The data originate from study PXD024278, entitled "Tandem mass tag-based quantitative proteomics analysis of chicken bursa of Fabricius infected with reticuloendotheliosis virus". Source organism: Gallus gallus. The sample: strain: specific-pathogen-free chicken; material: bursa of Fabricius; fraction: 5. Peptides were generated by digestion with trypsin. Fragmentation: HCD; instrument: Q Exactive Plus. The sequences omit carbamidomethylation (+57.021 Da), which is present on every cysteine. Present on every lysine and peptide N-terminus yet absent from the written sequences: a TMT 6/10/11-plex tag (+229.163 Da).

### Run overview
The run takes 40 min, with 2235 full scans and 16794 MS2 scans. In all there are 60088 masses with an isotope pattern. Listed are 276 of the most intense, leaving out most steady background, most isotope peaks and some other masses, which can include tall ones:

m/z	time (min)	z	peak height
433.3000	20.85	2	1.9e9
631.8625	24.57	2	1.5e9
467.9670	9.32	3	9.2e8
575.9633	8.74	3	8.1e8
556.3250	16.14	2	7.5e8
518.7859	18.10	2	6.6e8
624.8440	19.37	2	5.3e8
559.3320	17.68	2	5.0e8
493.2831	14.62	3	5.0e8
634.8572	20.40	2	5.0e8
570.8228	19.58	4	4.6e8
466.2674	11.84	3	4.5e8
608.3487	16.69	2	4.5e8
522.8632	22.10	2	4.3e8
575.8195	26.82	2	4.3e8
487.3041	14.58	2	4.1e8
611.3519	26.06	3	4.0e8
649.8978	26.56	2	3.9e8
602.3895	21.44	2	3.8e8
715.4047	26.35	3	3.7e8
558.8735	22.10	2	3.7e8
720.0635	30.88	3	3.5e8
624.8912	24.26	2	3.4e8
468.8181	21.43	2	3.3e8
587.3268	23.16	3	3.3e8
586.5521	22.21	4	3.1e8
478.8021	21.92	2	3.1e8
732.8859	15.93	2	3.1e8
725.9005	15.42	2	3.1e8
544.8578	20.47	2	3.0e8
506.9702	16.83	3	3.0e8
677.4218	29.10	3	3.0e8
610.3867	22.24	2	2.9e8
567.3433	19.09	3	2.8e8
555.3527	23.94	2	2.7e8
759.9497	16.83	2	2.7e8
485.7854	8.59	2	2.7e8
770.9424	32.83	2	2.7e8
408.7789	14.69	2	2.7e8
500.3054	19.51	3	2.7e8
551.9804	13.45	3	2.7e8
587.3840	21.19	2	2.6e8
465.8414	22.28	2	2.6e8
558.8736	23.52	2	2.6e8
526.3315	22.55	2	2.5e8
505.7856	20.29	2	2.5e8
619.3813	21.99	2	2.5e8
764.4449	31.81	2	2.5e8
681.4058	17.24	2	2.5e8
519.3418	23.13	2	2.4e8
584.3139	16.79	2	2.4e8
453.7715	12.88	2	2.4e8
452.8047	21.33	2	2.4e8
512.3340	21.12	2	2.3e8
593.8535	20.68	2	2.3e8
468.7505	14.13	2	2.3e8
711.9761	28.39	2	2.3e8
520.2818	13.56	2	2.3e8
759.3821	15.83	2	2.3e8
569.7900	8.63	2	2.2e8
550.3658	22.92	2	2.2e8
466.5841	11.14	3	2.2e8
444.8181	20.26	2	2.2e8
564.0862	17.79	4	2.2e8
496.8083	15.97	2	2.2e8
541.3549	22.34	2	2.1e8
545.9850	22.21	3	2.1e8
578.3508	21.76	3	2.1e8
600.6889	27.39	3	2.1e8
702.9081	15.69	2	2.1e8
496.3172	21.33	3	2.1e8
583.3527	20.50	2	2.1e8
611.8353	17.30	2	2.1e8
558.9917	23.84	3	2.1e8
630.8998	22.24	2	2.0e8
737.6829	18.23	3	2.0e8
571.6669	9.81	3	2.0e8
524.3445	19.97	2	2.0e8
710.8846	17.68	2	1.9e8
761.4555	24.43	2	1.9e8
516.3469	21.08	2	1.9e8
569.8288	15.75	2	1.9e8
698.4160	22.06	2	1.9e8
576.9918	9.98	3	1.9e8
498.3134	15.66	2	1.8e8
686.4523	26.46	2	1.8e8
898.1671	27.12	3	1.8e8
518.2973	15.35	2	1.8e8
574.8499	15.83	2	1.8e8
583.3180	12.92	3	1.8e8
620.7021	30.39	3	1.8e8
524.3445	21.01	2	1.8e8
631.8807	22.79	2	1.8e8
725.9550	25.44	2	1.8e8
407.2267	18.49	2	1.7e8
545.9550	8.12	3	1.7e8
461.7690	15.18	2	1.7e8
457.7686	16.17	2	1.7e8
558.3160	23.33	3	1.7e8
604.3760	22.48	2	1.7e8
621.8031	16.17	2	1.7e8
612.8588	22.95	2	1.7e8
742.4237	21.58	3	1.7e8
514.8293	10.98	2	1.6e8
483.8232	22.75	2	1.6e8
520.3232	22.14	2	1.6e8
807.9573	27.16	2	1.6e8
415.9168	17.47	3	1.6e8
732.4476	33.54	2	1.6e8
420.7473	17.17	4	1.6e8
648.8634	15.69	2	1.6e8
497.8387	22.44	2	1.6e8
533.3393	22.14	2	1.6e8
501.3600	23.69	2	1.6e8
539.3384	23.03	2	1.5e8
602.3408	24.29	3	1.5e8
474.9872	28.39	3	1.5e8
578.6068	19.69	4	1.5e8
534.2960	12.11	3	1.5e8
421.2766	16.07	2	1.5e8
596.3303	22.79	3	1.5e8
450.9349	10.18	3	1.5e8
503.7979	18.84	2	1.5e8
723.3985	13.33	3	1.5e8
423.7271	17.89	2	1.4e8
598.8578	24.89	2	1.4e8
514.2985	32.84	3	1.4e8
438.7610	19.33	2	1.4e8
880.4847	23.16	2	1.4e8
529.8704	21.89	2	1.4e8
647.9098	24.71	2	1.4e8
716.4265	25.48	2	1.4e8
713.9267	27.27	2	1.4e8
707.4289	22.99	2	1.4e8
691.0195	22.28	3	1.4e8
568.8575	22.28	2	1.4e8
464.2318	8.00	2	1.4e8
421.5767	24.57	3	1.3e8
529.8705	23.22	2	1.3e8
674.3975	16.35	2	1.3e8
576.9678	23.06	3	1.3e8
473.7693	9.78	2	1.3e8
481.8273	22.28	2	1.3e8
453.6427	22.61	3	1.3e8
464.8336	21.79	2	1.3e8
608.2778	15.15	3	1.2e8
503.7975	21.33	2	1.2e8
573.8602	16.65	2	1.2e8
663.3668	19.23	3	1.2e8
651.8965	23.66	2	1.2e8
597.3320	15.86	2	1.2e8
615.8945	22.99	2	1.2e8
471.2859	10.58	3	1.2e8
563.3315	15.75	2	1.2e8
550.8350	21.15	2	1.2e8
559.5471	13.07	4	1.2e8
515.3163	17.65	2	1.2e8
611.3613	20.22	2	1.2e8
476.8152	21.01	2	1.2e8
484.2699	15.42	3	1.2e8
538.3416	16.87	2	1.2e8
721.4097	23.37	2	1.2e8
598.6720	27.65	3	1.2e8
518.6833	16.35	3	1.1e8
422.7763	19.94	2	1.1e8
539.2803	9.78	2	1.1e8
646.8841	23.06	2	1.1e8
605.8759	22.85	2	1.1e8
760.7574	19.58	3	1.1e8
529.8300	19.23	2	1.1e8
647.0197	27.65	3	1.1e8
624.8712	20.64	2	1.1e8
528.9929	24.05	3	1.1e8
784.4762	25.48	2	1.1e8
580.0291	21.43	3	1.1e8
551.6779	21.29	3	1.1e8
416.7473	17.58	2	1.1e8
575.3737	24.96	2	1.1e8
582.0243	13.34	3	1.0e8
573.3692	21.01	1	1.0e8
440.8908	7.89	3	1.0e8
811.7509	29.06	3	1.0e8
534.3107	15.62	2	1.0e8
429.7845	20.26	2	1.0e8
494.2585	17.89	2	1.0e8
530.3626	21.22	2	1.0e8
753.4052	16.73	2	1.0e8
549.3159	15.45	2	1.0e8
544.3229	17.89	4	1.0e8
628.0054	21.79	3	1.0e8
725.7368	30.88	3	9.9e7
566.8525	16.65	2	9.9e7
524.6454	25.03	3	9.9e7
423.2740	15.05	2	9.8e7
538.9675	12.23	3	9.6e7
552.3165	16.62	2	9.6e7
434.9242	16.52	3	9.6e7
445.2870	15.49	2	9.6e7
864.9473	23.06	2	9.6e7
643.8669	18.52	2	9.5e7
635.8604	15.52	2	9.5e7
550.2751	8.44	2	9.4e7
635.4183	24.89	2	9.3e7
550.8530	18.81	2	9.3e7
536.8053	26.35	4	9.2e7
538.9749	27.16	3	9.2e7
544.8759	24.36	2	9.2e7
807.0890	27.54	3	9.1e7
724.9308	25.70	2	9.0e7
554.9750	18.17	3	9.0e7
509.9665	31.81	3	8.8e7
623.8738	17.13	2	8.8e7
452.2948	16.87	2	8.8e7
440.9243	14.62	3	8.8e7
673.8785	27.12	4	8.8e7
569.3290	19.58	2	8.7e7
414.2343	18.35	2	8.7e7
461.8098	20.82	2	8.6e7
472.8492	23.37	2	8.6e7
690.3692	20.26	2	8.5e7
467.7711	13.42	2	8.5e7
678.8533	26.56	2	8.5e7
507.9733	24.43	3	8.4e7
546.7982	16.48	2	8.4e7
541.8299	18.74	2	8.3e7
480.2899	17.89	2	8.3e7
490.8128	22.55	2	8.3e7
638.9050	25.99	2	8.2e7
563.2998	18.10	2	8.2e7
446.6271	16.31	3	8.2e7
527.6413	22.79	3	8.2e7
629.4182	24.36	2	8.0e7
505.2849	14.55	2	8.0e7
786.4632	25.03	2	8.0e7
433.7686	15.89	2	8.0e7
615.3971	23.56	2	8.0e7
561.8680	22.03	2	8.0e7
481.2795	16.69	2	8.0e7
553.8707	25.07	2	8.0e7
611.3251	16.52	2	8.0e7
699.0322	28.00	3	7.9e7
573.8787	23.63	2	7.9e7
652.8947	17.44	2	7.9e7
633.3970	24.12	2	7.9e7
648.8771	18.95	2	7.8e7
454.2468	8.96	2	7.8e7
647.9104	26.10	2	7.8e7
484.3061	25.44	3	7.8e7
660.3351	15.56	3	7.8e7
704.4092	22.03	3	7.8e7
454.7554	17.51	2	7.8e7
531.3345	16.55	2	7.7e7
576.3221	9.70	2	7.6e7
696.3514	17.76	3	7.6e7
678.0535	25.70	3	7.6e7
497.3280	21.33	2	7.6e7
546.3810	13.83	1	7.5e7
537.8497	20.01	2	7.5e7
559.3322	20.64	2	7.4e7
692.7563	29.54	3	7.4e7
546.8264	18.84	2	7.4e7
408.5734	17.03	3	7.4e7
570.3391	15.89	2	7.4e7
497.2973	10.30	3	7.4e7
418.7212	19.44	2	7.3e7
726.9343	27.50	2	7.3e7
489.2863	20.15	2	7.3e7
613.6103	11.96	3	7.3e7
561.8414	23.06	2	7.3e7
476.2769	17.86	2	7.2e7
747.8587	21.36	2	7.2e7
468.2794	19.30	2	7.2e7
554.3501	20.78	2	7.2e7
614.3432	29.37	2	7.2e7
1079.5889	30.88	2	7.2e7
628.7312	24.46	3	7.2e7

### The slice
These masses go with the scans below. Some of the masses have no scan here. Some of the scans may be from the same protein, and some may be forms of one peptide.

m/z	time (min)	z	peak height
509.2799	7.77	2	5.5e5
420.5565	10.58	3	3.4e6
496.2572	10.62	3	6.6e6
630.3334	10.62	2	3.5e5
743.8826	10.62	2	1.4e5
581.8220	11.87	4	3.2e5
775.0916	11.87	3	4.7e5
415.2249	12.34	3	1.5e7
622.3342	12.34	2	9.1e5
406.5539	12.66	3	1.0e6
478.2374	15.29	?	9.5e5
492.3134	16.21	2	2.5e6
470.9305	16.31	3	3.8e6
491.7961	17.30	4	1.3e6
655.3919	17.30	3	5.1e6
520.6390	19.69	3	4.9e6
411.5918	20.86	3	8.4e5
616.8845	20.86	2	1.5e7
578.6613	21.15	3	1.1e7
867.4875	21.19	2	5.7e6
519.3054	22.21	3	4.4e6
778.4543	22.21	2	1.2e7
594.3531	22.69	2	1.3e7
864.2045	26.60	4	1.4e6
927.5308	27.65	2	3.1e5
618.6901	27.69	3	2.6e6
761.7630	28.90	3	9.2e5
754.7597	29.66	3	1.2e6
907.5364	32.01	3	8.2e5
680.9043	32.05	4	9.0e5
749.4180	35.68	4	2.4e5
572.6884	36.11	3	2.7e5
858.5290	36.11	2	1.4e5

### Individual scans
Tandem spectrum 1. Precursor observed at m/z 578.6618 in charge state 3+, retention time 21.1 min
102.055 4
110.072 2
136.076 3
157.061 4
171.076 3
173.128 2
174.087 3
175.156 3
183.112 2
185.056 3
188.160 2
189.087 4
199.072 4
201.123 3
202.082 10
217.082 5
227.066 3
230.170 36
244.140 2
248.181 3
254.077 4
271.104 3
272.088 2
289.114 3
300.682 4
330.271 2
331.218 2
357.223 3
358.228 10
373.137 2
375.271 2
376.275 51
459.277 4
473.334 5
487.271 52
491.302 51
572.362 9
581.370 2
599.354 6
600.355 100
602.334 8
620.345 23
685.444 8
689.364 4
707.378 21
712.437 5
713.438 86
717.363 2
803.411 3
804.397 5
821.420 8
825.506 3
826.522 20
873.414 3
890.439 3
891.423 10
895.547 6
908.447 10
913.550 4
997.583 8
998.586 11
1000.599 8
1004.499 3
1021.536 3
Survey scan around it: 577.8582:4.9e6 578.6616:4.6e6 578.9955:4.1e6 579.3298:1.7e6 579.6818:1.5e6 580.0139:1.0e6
Peptide call: QELILSNSEDK (0.99)
Interpreted peaks: immonium E = 102.055, int LS-CO = 173.128, int SN-CO = 174.087, int LS-H2O = 183.112, int SE-CO = 189.087, int SE-H2O = 199.072, int LS = 201.123, int SN = 202.082, int SE = 217.082, tag ion = 230.170, int SNS-H2O = 271.104, int SNS = 289.114, b1 = 358.228, y1 = 376.275, a2 = 459.277, b2 = 487.271, y2 = 491.302, a3 = 572.362, b3 = 600.355, y3-H2O = 602.334, y3 = 620.345, a4 = 685.444, y4-H2O = 689.364, y4 = 707.378, b4 = 713.438, y5-H2O = 803.411, y5-NH3 = 804.397, y5 = 821.420, b5 = 826.522, y6-H2O = 890.439, y6-NH3 = 891.423, b6-H2O = 895.547, y6 = 908.447, b6 = 913.550, y7-NH3 = 1004.499, y7 = 1021.536

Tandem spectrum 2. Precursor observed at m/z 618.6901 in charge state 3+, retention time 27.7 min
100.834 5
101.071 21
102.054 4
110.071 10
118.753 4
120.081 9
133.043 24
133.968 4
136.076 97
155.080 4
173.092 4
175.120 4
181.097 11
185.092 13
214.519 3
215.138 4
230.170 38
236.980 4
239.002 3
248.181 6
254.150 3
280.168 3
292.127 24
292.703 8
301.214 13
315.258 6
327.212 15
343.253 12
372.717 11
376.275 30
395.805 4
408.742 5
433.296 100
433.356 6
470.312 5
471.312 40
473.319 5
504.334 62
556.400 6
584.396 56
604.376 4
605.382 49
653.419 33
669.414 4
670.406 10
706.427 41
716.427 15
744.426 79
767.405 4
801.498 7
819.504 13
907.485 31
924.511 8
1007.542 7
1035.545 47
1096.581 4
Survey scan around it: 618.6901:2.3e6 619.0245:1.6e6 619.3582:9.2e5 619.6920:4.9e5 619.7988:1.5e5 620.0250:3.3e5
Peptide call: LQLCYQLTTAGK (0.99)
Interpreted peaks: immonium Q = 101.071, immonium C(cam) = 133.043, immonium Y = 136.076, int TA-H2O = 155.080, int TA = 173.092, int LT = 215.138, tag ion = 230.170, int YQ = 292.127, a1 = 315.258, b1 = 343.253, y1 = 376.275, y2 = 433.296, b2 = 471.312, y3 = 504.334, a3 = 556.400, b3 = 584.396, y4 = 605.382, y5 = 706.427, a4 = 716.427, b4 = 744.426, y6-H2O = 801.498, y6 = 819.504, b5 = 907.485, b6 = 1035.545

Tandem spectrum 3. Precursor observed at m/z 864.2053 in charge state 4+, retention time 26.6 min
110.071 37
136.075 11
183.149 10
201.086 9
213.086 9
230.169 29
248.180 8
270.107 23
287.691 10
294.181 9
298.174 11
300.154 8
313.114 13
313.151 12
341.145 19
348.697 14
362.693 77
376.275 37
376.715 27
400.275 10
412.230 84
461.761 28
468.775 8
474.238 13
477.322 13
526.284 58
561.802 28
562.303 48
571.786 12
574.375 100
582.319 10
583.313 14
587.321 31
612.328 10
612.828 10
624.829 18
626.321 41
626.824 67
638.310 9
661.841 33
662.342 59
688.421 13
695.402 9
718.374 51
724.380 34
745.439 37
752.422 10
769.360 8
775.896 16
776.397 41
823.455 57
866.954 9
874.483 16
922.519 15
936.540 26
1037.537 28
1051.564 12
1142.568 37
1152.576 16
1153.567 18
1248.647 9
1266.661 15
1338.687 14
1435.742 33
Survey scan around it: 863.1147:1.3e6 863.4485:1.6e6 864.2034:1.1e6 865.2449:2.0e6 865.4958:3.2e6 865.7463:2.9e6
Peptide call: HSQLGAINDTIPDGAPLSPPVPLYHQAGNSR via the M+2 peak (0.90)
Interpreted peaks: immonium H = 110.071, immonium Y = 136.075, tag ion = 230.169, int PDG = 270.107, int PPV = 294.181, int PLS = 298.174, int PDGA = 341.145, b5(2+) = 376.715, b6(2+) = 412.230, b7(2+) = 468.775, y10(2+) = 571.786, b3 = 582.319, b9(2+) = 583.313, b10-H2O(2+) = 624.829, b4 = 695.402, y13(2+) = 718.374, b5 = 752.422, y7 = 769.360, b6 = 823.455, y16(2+) = 866.954, b7 = 936.540, y10 = 1142.568, b10-H2O = 1248.647, b10 = 1266.661, y12 = 1338.687, y13 = 1435.742

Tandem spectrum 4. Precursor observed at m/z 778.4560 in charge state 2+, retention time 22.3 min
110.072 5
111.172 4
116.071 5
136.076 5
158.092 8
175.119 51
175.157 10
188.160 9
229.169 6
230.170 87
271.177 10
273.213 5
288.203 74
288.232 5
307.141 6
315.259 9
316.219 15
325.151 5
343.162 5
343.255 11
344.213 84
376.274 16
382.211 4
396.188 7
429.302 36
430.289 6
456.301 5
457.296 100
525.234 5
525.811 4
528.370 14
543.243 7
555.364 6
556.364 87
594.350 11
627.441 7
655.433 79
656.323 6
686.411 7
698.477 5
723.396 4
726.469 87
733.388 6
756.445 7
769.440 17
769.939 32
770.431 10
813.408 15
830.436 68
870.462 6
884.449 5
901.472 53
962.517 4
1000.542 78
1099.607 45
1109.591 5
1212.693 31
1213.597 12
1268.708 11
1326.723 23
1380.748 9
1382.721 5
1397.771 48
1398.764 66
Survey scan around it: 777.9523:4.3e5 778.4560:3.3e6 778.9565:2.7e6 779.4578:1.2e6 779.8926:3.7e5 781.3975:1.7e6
Peptide call: NLVVAPGTSAELR (0.99)
Interpreted peaks: y1-NH3 = 158.092, y1 = 175.119, tag ion = 230.170, y2-NH3 = 271.177, y2 = 288.203, a1 = 316.219, int PGTS = 343.162, b1 = 344.213, a2 = 429.302, b2 = 457.296, a3 = 528.370, int PGTSAE = 543.243, b3 = 556.364, a4 = 627.441, b4 = 655.433, a5 = 698.477, b5 = 726.469, y7 = 733.388, precursor-H2O(2+) = 769.440, precursor-NH3(2+) = 769.939, y8-NH3 = 813.408, y8 = 830.436, y9-NH3 = 884.449, y9 = 901.472, y10 = 1000.542, y11 = 1099.607, y12 = 1212.693, b11 = 1268.708

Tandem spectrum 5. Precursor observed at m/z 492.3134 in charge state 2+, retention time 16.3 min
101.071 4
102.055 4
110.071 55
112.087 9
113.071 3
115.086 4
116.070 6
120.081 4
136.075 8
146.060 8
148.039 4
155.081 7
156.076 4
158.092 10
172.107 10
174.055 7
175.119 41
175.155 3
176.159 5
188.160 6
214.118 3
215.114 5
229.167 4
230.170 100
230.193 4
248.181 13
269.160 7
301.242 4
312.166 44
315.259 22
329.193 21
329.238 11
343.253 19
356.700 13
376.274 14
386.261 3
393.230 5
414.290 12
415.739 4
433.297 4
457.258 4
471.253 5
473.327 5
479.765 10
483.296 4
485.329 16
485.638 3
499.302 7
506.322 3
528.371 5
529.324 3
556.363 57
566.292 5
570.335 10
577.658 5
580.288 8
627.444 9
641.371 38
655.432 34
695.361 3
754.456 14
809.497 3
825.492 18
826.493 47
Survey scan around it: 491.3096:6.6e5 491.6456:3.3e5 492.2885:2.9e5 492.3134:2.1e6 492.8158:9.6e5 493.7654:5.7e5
Peptide call: IAAAVPGR (0.99)
Interpreted peaks: immonium R-NH3 = 112.087, int PG = 155.081, y1-NH3 = 158.092, y1 = 175.119, int AAA = 214.118, y2-NH3 = 215.114, tag ion = 230.170, y3-NH3 = 312.166, a1 = 315.259, y3 = 329.193, b1 = 343.253, b2 = 414.290, b3 = 485.329, y5 = 499.302, a4 = 528.371, b4 = 556.363, y6 = 570.335, y7 = 641.371, b5 = 655.432

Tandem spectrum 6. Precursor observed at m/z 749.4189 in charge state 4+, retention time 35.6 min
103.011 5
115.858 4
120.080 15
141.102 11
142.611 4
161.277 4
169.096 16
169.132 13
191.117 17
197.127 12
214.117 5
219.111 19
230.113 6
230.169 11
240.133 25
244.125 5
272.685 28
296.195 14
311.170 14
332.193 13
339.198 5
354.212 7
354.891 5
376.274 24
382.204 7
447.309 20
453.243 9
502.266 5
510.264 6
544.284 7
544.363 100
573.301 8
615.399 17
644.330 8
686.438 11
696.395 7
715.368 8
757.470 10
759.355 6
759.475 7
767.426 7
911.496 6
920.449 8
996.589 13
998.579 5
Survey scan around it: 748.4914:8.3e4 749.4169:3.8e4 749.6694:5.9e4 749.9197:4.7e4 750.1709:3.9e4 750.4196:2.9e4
Peptide call: no reliable match

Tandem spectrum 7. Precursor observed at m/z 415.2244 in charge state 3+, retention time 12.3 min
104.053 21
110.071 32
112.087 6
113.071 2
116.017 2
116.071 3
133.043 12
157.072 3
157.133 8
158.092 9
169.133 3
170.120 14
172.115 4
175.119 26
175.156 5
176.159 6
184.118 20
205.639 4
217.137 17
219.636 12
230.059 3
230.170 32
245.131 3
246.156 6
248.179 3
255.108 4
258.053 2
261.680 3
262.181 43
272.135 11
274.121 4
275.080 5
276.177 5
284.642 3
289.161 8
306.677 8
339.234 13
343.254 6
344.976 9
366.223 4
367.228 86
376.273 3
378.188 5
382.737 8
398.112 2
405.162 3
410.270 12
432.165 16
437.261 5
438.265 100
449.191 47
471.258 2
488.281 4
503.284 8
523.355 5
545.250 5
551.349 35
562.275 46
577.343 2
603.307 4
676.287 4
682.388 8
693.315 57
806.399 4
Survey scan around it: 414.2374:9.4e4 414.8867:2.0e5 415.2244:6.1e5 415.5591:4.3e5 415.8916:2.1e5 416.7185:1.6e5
Peptide call: HAIMICNR (0.99)
Interpreted peaks: immonium M = 104.053, immonium H = 110.071, immonium R-NH3 = 112.087, immonium C(cam) = 133.043, y1-NH3 = 158.092, y1 = 175.119, b1(2+) = 184.118, int IM-CO = 217.137, b2(2+) = 219.636, tag ion = 230.170, int IM = 245.131, y2-NH3 = 272.135, int IC = 274.121, int CN = 275.080, b3(2+) = 276.177, y2 = 289.161, a1 = 339.234, b1 = 367.228, int MIC = 405.162, a2 = 410.270, y3-NH3 = 432.165, b2 = 438.265, y3 = 449.191, a3 = 523.355, y4-NH3 = 545.250, b3 = 551.349, y4 = 562.275, y5-NH3 = 676.287, b4 = 682.388, y5 = 693.315, y6 = 806.399

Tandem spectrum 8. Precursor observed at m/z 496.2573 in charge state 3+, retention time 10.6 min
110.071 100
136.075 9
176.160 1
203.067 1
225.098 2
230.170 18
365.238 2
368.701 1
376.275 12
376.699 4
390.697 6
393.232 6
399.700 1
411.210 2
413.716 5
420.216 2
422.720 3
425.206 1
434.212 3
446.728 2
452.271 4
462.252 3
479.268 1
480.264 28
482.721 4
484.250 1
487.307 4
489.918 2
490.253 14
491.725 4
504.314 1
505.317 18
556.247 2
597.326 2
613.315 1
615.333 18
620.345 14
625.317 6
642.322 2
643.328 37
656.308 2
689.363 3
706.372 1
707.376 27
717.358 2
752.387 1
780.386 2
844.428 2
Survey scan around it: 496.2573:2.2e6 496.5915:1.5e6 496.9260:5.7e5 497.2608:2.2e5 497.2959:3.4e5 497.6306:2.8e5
Peptide call: YSYHSDEK (0.99)
Interpreted peaks: immonium H = 110.071, immonium Y = 136.075, int SD = 203.067, int HS = 225.098, tag ion = 230.170, a1 = 365.238, y1 = 376.275, b4(2+) = 390.697, b1 = 393.232, y5-H2O(2+) = 413.716, y5(2+) = 422.720, b5-H2O(2+) = 425.206, b5(2+) = 434.212, a2 = 452.271, b2-H2O = 462.252, b2 = 480.264, b6-H2O(2+) = 482.721, y2-H2O = 487.307, precursor-H2O(3+) = 490.253, b6(2+) = 491.725, y2 = 505.317, b7(2+) = 556.247, a3 = 615.333, y3 = 620.345, b3-H2O = 625.317, b3 = 643.328, y4-H2O = 689.363, y4 = 707.376, a4 = 752.387, b4 = 780.386, y5 = 844.428

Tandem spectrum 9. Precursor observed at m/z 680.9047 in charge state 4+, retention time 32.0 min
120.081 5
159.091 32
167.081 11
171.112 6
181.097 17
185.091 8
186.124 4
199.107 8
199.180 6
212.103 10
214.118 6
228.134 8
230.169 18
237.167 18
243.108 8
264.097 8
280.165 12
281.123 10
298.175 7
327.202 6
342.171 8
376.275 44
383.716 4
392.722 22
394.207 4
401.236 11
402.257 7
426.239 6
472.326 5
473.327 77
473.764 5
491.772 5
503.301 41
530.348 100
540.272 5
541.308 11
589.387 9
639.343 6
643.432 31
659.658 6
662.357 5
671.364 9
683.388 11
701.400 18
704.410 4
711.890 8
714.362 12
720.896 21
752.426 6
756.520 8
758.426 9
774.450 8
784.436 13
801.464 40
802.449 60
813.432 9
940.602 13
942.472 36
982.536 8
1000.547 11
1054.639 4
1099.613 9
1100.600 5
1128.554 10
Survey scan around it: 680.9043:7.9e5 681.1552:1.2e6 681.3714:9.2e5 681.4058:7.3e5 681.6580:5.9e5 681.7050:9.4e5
Peptide call: TATPTTPTVQNVLINPSLIGPK (0.99)
Interpreted peaks: int PS-H2O = 167.081, int IG = 171.112, int TP-H2O = 181.097, int PS = 185.091, int NV-CO = 186.124, int TP = 199.107, int NP = 212.103, int NV = 214.118, int VQ = 228.134, tag ion = 230.169, y2(2+) = 237.167, int QN = 243.108, int PTV-H2O = 280.165, int PTV = 298.175, int NVL = 327.202, y1 = 376.275, b2 = 402.257, y2 = 473.327, b3 = 503.301, y3 = 530.348, int PTVQNV = 639.343, y4 = 643.432, b5-H2O = 683.388, b5 = 701.400, y5 = 756.520, a6 = 774.450, b6-H2O = 784.436, b6 = 802.449, y7 = 940.602, b8-H2O = 982.536, b8 = 1000.547, y8 = 1054.639, b9 = 1099.613

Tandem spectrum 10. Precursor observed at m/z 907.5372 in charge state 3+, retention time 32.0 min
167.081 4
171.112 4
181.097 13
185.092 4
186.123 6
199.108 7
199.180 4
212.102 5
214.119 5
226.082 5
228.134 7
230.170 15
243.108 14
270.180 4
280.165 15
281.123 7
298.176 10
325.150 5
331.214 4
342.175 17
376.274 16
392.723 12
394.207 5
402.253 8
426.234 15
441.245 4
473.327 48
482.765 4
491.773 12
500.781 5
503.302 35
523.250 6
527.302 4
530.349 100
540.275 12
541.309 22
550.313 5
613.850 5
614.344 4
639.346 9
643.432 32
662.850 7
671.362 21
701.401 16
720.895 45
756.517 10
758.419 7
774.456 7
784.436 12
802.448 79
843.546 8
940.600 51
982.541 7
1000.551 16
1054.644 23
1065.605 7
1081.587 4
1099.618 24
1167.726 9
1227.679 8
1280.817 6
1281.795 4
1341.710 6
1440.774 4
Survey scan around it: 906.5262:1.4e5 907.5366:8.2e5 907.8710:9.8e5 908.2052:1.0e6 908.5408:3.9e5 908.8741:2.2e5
The same neutral mass as scan 9, at another charge and at about the same time. Shared peaks include scan 9's b9, y1, y2, y3, y4, y5, y7 and y8.
Peptide call: TATPTTPTVQNVLINPSLIGPK (0.99)
Interpreted peaks: int PS-H2O = 167.081, int IG = 171.112, int TP-H2O = 181.097, int PS = 185.092, int NV-CO = 186.123, int TP = 199.108, int NP = 212.102, int NV = 214.119, int VQ = 228.134, tag ion = 230.170, int QN = 243.108, int PTV-H2O = 280.165, int PTV = 298.176, b1 = 331.214, int VQN = 342.175, y1 = 376.274, b2 = 402.253, int PTVQ = 426.234, int VQNV = 441.245, y2 = 473.327, b3 = 503.302, y3 = 530.349, int PTVQN = 540.275, int PTVQNV = 639.346, y4 = 643.432, b5 = 701.401, y5 = 756.517, a6 = 774.456, b6-H2O = 784.436, b6 = 802.448, y6 = 843.546, y7 = 940.600, b8-H2O = 982.541, b8 = 1000.551, y8 = 1054.644, b9 = 1099.618, y9 = 1167.726, b10 = 1227.679, y10 = 1280.817, b11 = 1341.710, b12 = 1440.774

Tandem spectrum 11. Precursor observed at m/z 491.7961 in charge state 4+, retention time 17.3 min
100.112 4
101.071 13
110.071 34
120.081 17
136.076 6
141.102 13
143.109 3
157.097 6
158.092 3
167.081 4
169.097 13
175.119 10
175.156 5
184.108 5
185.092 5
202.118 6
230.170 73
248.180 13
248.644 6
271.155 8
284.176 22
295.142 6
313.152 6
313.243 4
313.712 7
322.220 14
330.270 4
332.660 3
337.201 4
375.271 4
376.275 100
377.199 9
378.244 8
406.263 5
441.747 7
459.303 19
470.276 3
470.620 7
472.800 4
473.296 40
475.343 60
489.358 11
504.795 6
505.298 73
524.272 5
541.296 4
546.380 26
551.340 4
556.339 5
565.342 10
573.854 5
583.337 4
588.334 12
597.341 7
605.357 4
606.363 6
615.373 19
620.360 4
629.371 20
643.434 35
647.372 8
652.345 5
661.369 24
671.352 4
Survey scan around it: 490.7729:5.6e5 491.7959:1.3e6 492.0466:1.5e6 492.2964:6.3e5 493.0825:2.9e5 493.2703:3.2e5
Peptide call: M(ox)FQKPSQPAVK (0.99)
Interpreted peaks: immonium Q = 101.071, immonium F = 120.081, int PA-CO = 141.102, int PS-CO = 157.097, int PS-H2O = 167.081, int PA = 169.097, int PS = 185.092, tag ion = 230.170, int PSQ-H2O = 295.142, int PSQ = 313.152, y4(2+) = 322.220, y1 = 376.275, y2 = 475.343, b4(2+) = 505.298, b2 = 524.272, y3 = 546.380, b6-H2O(2+) = 588.334, b6(2+) = 597.341, y4 = 643.434, b7(2+) = 661.369

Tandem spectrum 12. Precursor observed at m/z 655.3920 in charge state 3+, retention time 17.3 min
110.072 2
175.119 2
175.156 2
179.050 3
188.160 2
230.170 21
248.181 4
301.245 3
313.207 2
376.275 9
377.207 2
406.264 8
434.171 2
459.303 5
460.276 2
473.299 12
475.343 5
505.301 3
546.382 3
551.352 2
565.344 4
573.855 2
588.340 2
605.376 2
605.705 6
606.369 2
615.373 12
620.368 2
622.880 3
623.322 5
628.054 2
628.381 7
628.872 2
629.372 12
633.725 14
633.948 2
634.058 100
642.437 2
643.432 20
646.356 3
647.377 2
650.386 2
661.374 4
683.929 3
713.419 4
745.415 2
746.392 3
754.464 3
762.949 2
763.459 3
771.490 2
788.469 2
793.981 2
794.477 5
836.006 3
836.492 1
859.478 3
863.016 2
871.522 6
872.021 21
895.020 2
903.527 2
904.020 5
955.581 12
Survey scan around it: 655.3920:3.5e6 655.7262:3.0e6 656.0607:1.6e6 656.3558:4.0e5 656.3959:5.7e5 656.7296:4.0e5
Same neutral mass as scan 11, in a different charge state and at about the same time. Recurring here: that scan's b4(2+), b7(2+), y1, y2, y3 and y4.
Peptide call: M(ox)FQKPSQPAVK (0.99)
Interpreted peaks: tag ion = 230.170, y1 = 376.275, b1 = 377.207, b2-CH4SO = 460.276, y2 = 475.343, b4(2+) = 505.301, y3 = 546.382, b6-H2O(2+) = 588.340, precursor-CH4SO(3+) = 634.058, y4 = 643.432, b7(2+) = 661.374, b9(2+) = 745.415, y5-NH3 = 754.464, y5 = 771.490, y10(2+) = 794.477, y7 = 955.581

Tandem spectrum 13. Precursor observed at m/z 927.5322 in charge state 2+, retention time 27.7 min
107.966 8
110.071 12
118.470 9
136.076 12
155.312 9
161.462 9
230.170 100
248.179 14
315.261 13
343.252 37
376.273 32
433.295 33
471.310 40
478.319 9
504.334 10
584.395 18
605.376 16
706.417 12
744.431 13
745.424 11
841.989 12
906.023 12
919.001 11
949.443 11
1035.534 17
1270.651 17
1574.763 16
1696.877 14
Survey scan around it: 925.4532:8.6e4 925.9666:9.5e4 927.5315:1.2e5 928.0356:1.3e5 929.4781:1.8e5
Same neutral mass as scan 2, at another charge and at about the same time. The peaks in common include scan 2's b3, b4, b6, y1, y2, y3, y4 and y5.
Peptide call: LQLCYQLTTAGK (0.99)
Interpreted peaks: immonium Y = 136.076, tag ion = 230.170, a1 = 315.261, b1 = 343.252, y1 = 376.273, y2 = 433.295, b2 = 471.310, y3 = 504.334, b3 = 584.395, y4 = 605.376, y5 = 706.417, b4 = 744.431, precursor-NH3(2+) = 919.001, b6 = 1035.534, y9 = 1270.651

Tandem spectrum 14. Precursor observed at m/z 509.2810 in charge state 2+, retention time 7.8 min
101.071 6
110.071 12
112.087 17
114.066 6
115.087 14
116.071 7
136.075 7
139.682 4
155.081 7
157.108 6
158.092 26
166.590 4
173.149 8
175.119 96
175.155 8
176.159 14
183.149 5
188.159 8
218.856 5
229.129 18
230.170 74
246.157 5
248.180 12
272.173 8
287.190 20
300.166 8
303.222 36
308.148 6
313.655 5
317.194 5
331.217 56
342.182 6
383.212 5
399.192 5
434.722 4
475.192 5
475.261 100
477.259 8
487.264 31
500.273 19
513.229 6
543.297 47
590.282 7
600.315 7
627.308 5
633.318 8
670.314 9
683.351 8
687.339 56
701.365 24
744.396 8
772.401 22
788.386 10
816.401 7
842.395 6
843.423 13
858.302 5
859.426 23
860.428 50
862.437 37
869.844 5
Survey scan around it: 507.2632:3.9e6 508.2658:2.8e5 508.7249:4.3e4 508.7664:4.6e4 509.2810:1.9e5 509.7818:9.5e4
Peptide call: TPN(deam)GTAAR (0.99)
Interpreted peaks: immonium R-NH3 = 112.087, y1-H2O = 157.108, y1-NH3 = 158.092, y1 = 175.119, y2-NH3 = 229.129, tag ion = 230.170, y2 = 246.157, y3-NH3 = 300.166, a1 = 303.222, y3 = 317.194, b1 = 331.217, y5 = 475.261, precursor-H2O(2+) = 500.273, int PN(deam)GTAA = 513.229, b3 = 543.297, y6 = 590.282, b4 = 600.315, y7-NH3 = 670.314, b5-H2O = 683.351, y7 = 687.339, b5 = 701.365, b6 = 772.401

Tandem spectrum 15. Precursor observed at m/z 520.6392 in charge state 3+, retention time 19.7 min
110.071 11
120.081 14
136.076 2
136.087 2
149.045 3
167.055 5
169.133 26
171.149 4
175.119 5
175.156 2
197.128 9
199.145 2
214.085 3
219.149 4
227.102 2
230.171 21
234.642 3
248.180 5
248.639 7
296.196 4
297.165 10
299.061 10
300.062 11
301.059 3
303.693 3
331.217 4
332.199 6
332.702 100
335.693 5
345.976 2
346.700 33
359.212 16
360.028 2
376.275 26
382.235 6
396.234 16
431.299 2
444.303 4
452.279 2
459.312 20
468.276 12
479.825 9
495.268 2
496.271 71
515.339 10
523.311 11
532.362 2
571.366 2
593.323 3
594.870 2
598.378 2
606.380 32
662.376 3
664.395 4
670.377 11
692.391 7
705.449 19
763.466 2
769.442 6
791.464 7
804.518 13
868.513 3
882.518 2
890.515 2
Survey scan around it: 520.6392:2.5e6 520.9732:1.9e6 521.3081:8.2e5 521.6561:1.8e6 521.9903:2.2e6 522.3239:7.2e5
Peptide call: EHPVVVFM(ox)K (0.99)
Interpreted peaks: immonium H = 110.071, immonium F = 120.081, int PV-CO = 169.133, int VV-CO = 171.149, int PV = 197.128, int VV = 199.145, tag ion = 230.171, b2(2+) = 248.639, int PVV = 296.196, b3(2+) = 297.165, y3-CH4SO(2+) = 303.693, a1 = 331.217, y3(2+) = 335.693, b4(2+) = 346.700, b1 = 359.212, y1 = 376.275, b5(2+) = 396.234, y2-CH4SO = 459.312, a2 = 468.276, b2 = 496.271, y2 = 523.311, b3 = 593.323, y3-CH4SO = 606.380, a4 = 664.395, y3 = 670.377, b4 = 692.391, y4-CH4SO = 705.449, a5 = 763.466, y4 = 769.442, b5 = 791.464, y5-CH4SO = 804.518, y5 = 868.513

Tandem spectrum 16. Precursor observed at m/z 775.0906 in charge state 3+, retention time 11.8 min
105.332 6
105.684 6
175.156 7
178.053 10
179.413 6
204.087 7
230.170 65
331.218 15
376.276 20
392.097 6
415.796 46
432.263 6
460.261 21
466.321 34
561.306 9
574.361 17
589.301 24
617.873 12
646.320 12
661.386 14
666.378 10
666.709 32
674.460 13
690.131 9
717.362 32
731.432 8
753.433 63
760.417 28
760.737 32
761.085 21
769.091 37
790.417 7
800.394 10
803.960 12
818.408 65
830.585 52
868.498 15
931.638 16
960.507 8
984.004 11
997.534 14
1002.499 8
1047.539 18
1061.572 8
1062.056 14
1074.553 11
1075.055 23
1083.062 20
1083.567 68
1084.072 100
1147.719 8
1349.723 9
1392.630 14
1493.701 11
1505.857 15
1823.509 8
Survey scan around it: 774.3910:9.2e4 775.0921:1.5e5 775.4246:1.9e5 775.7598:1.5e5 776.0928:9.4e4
Peptide call: TEEGATPSSSSETPKK (0.99)
Interpreted peaks: tag ion = 230.170, b1 = 331.218, y1 = 376.276, y3(2+) = 415.796, a2 = 432.263, b2 = 460.261, y4(2+) = 466.321, a3 = 561.306, y6(2+) = 574.361, b3 = 589.301, y7(2+) = 617.873, b4 = 646.320, y8(2+) = 661.386, b5 = 717.362, y10(2+) = 753.433, precursor-H2O(3+) = 769.091, a6 = 790.417, b6-H2O = 800.394, y11(2+) = 803.960, b6 = 818.408, y3 = 830.585, y4 = 931.638, b8 = 1002.499, y6 = 1147.719, b12 = 1392.630, b13 = 1493.701, y10 = 1505.857

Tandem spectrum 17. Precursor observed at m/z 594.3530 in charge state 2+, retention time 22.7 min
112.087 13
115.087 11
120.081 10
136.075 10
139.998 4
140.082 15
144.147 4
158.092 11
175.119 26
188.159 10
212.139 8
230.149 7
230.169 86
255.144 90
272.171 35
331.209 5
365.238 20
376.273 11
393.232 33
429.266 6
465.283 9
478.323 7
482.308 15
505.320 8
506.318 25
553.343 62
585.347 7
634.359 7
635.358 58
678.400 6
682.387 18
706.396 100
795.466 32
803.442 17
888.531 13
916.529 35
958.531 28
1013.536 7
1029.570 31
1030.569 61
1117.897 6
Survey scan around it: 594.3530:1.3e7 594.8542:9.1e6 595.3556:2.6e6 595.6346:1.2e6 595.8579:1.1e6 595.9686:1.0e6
Peptide call: YIEAPLPR (0.99)
Interpreted peaks: immonium R-NH3 = 112.087, immonium Y = 136.075, y1-NH3 = 158.092, y1 = 175.119, tag ion = 230.169, y2-NH3 = 255.144, y2 = 272.171, a1 = 365.238, b1 = 393.232, y4-NH3 = 465.283, a2 = 478.323, y4 = 482.308, b2 = 506.318, y5 = 553.343, precursor-H2O(2+) = 585.347, b3 = 635.358, a4 = 678.400, y6 = 682.387, b4 = 706.396, y7 = 795.466, b5 = 803.442, a6 = 888.531, b6 = 916.529

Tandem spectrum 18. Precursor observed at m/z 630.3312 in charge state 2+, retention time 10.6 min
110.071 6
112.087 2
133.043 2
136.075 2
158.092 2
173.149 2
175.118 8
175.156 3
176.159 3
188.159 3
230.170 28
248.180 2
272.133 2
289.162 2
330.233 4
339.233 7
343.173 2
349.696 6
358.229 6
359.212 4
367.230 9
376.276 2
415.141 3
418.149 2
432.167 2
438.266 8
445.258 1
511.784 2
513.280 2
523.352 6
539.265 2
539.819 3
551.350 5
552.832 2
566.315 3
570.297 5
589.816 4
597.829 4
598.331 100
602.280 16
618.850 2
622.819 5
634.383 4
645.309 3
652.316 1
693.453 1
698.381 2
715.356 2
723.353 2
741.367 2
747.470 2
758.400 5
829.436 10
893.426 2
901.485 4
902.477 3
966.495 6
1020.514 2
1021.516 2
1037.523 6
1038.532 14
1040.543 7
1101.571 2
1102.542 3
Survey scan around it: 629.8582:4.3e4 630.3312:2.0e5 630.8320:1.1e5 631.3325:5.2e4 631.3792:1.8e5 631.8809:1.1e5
Against scan 7, the neutral mass is about 16.00 Da heavier. The peaks in common include that scan's b1, b2, b3, y1 and y2. Shifted by that mass: scan 7's b4 to 698.381.
Peptide call: HAIM(ox)ICNR (0.99)
Interpreted peaks: immonium H = 110.071, immonium R-NH3 = 112.087, immonium C(cam) = 133.043, y1-NH3 = 158.092, y1 = 175.118, tag ion = 230.170, y2-NH3 = 272.133, y2 = 289.162, a1 = 339.233, b4(2+) = 349.696, b1 = 367.230, y3-NH3 = 432.167, b2 = 438.266, a3 = 523.352, b3 = 551.350, precursor-CH4SO(2+) = 598.331, b4-CH4SO = 634.383, y5-CH4SO = 645.309, b4 = 698.381, b5-CH4SO = 747.470, y6-CH4SO = 758.400, y7-CH4SO = 829.436, y7 = 893.426

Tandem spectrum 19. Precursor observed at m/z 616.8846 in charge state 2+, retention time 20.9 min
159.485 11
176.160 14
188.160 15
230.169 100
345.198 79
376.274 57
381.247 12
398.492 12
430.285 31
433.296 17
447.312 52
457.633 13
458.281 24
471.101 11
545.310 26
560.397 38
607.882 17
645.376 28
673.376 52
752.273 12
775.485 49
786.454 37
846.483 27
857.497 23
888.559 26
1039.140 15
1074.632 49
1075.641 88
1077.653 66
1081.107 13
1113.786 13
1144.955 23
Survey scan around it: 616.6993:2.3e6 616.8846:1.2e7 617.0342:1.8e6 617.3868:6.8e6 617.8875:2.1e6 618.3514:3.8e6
Peptide call: DLSQLAK (0.99)
Interpreted peaks: tag ion = 230.169, b1 = 345.198, y1 = 376.274, a2 = 430.285, y2 = 447.312, b2 = 458.281, b3 = 545.310, y3 = 560.397, precursor-H2O(2+) = 607.882, a4 = 645.376, b4 = 673.376, y5 = 775.485, b5 = 786.454, b6 = 857.497, y6 = 888.559

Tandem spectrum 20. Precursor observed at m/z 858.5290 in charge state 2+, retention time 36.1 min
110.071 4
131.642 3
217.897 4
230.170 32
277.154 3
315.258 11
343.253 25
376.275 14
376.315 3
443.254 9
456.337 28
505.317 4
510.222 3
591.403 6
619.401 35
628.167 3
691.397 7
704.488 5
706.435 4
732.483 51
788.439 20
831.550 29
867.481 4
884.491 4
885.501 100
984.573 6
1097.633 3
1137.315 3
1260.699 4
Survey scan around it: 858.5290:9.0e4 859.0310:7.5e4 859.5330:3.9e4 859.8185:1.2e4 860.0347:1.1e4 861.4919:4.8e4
Peptide call: ILYLVPPWEK (0.99)
Interpreted peaks: tag ion = 230.170, int LY = 277.154, a1 = 315.258, b1 = 343.253, y1 = 376.275, y5(2+) = 443.254, b2 = 456.337, y2 = 505.317, a3 = 591.403, b3 = 619.401, y3 = 691.397, a4 = 704.488, b4 = 732.483, y4 = 788.439, b5 = 831.550, y5-H2O = 867.481, y5 = 885.501, y6 = 984.573

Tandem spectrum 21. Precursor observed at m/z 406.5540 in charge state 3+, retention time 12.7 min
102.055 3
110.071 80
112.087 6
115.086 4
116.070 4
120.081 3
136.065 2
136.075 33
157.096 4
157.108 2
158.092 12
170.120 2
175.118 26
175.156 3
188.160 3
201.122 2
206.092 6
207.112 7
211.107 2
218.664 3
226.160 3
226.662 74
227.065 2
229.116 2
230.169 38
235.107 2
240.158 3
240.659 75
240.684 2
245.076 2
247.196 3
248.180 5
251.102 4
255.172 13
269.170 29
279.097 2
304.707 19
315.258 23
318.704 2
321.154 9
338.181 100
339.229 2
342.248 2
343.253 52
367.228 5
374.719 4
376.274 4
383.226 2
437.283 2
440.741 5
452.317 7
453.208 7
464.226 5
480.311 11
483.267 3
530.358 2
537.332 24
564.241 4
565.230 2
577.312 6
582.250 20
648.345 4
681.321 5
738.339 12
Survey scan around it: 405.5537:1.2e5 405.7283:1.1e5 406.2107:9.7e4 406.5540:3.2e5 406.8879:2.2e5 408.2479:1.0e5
Peptide call: LHGVEDYR (0.99)
Interpreted peaks: immonium E = 102.055, immonium H = 110.071, immonium R-NH3 = 112.087, immonium Y = 136.075, int GV = 157.096, y1-H2O = 157.108, y1-NH3 = 158.092, y1 = 175.118, int VE-CO = 201.122, int VE-H2O = 211.107, int ED-H2O = 227.065, int VE = 229.116, tag ion = 230.169, b2(2+) = 240.659, int ED = 245.076, int DY-CO = 251.102, b3(2+) = 269.170, int DY = 279.097, a1 = 315.258, b4(2+) = 318.704, y2-NH3 = 321.154, y2 = 338.181, b1 = 343.253, b5(2+) = 383.226, b6(2+) = 440.741, a2 = 452.317, y3 = 453.208, b2 = 480.311, b3 = 537.332, y4-H2O = 564.241, y4 = 582.250, y5 = 681.321, y6 = 738.339

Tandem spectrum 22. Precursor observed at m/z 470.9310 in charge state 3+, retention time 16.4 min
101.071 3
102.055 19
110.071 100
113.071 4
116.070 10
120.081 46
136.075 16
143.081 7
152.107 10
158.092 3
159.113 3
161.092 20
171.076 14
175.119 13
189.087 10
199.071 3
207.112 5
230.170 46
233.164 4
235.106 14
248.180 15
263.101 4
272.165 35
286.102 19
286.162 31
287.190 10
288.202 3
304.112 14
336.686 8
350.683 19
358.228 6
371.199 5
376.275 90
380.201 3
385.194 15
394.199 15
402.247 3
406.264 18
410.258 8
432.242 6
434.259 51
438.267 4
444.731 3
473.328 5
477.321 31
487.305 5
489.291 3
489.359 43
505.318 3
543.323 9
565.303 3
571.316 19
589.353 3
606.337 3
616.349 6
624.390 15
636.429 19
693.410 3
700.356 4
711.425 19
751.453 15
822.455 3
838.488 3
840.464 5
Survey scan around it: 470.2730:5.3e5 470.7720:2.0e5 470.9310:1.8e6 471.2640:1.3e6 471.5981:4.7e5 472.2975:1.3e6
Peptide call: GFHESFTK (0.99)
Interpreted peaks: immonium E = 102.055, immonium H = 110.071, immonium F = 120.081, int SF-CO = 207.112, tag ion = 230.170, int SF = 235.106, b3(2+) = 286.162, b1 = 287.190, b4(2+) = 350.683, y1 = 376.275, b5-H2O(2+) = 385.194, b5(2+) = 394.199, a2 = 406.264, b2 = 434.259, y2 = 477.321, a3 = 543.323, b3 = 571.316, y3 = 624.390, y4-H2O = 693.410, b4 = 700.356, y4 = 711.425, y5-H2O = 822.455, y5 = 840.464

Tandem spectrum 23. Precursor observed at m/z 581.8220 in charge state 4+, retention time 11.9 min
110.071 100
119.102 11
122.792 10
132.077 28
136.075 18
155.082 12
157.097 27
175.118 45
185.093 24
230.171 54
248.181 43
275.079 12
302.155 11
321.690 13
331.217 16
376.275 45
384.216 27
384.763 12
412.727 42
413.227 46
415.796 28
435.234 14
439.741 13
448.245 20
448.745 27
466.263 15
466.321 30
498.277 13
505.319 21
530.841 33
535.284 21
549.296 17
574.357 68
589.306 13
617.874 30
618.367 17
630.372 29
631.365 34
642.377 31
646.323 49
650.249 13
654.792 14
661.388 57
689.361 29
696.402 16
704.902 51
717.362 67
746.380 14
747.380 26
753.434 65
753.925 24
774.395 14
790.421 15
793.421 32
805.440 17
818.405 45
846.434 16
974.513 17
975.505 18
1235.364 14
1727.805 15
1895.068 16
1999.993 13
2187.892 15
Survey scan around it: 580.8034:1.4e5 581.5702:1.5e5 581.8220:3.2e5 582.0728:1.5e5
Peptide call: TEEGATPSSSSETPKK via the M+1 peak (0.99)
Interpreted peaks: tag ion = 230.171, b1 = 331.217, y1 = 376.275, y3(2+) = 415.796, y4(2+) = 466.321, y5(2+) = 530.841, y6(2+) = 574.357, b3 = 589.306, y7(2+) = 617.874, b4 = 646.323, y8(2+) = 661.388, y9(2+) = 704.902, b5 = 717.362, y10(2+) = 753.434, b6 = 818.405

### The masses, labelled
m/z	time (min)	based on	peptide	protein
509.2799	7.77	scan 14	TPN(deam)GTAAR	Alpha-1,4 glucan phosphorylase (Q7ZZK3)
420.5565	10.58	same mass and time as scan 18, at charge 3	HAIM(ox)ICNR	COPA
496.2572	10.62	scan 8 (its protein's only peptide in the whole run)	YSYHSDEK	PDXDC1 (rests on one peptide)
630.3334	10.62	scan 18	HAIM(ox)ICNR	COPA
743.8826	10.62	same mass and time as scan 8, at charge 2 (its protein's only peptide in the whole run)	YSYHSDEK	PDXDC1 (rests on one peptide)
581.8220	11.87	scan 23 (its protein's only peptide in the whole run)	TEEGATPSSSSETPKK via the M+1 peak	MARCKS (rests on one peptide)
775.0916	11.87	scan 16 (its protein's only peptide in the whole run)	TEEGATPSSSSETPKK	MARCKS (rests on one peptide)
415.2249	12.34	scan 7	HAIMICNR	COPA
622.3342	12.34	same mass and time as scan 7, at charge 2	HAIMICNR	COPA
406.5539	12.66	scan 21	LHGVEDYR	GLRX5
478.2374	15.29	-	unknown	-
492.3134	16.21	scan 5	IAAAVPGR	DNAJC2
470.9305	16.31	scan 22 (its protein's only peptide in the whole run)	GFHESFTK	PLEKHA1 (rests on one peptide)
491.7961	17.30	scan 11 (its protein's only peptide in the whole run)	M(ox)FQKPSQPAVK	NIFK (rests on one peptide)
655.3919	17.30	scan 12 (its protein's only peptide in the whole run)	M(ox)FQKPSQPAVK	NIFK (rests on one peptide)
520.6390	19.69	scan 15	EHPVVVFM(ox)K	GLRX5
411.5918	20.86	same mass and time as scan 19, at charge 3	DLSQLAK	Alpha-1,4 glucan phosphorylase (Q7ZZK3)
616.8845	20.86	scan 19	DLSQLAK	Alpha-1,4 glucan phosphorylase (Q7ZZK3)
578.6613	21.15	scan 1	QELILSNSEDK	COPA
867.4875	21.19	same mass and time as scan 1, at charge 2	QELILSNSEDK	COPA
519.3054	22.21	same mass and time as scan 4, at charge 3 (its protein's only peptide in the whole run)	NLVVAPGTSAELR	TAPBP (rests on one peptide)
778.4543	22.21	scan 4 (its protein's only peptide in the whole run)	NLVVAPGTSAELR	TAPBP (rests on one peptide)
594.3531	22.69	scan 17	YIEAPLPR	OGFOD1
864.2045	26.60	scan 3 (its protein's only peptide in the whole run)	HSQLGAINDTIPDGAPLSPPVPLYHQAGNSR via the M+2 peak	PKP2 (rests on one peptide)
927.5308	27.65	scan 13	LQLCYQLTTAGK	COPA
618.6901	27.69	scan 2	LQLCYQLTTAGK	COPA
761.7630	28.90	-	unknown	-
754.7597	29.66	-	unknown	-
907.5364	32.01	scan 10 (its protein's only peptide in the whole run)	TATPTTPTVQNVLINPSLIGPK	TAF9 (rests on one peptide)
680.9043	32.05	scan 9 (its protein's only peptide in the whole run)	TATPTTPTVQNVLINPSLIGPK	TAF9 (rests on one peptide)
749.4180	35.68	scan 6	unknown	-
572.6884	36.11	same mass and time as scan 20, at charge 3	ILYLVPPWEK	OGFOD1
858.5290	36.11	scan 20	ILYLVPPWEK	OGFOD1

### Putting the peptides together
- Scans 1, 2, 7, 13 and 18: 3 peptides of Coatomer subunit alpha (COPA, H9L3L2). These scans cover residues 261-271, 509-516 and 1010-1021 of its 1224 residues.
- Scans 14 and 19: 2 peptides of Alpha-1,4 glucan phosphorylase (Q7ZZK3). These scans cover residues 515-521 and 849-856 of its 857 residues.
- Scans 15 and 21: 2 peptides of Glutaredoxin-related protein 5, mitochondrial (GLRX5, Q5ZK23). These scans cover residues 56-64 and 84-91 of its 162 residues.
- Scans 17 and 20: 2 peptides of Prolyl 3-hydroxylase OGFOD1 (OGFOD1, F1NBM0). These scans cover residues 167-176 and 248-255 of its 537 residues.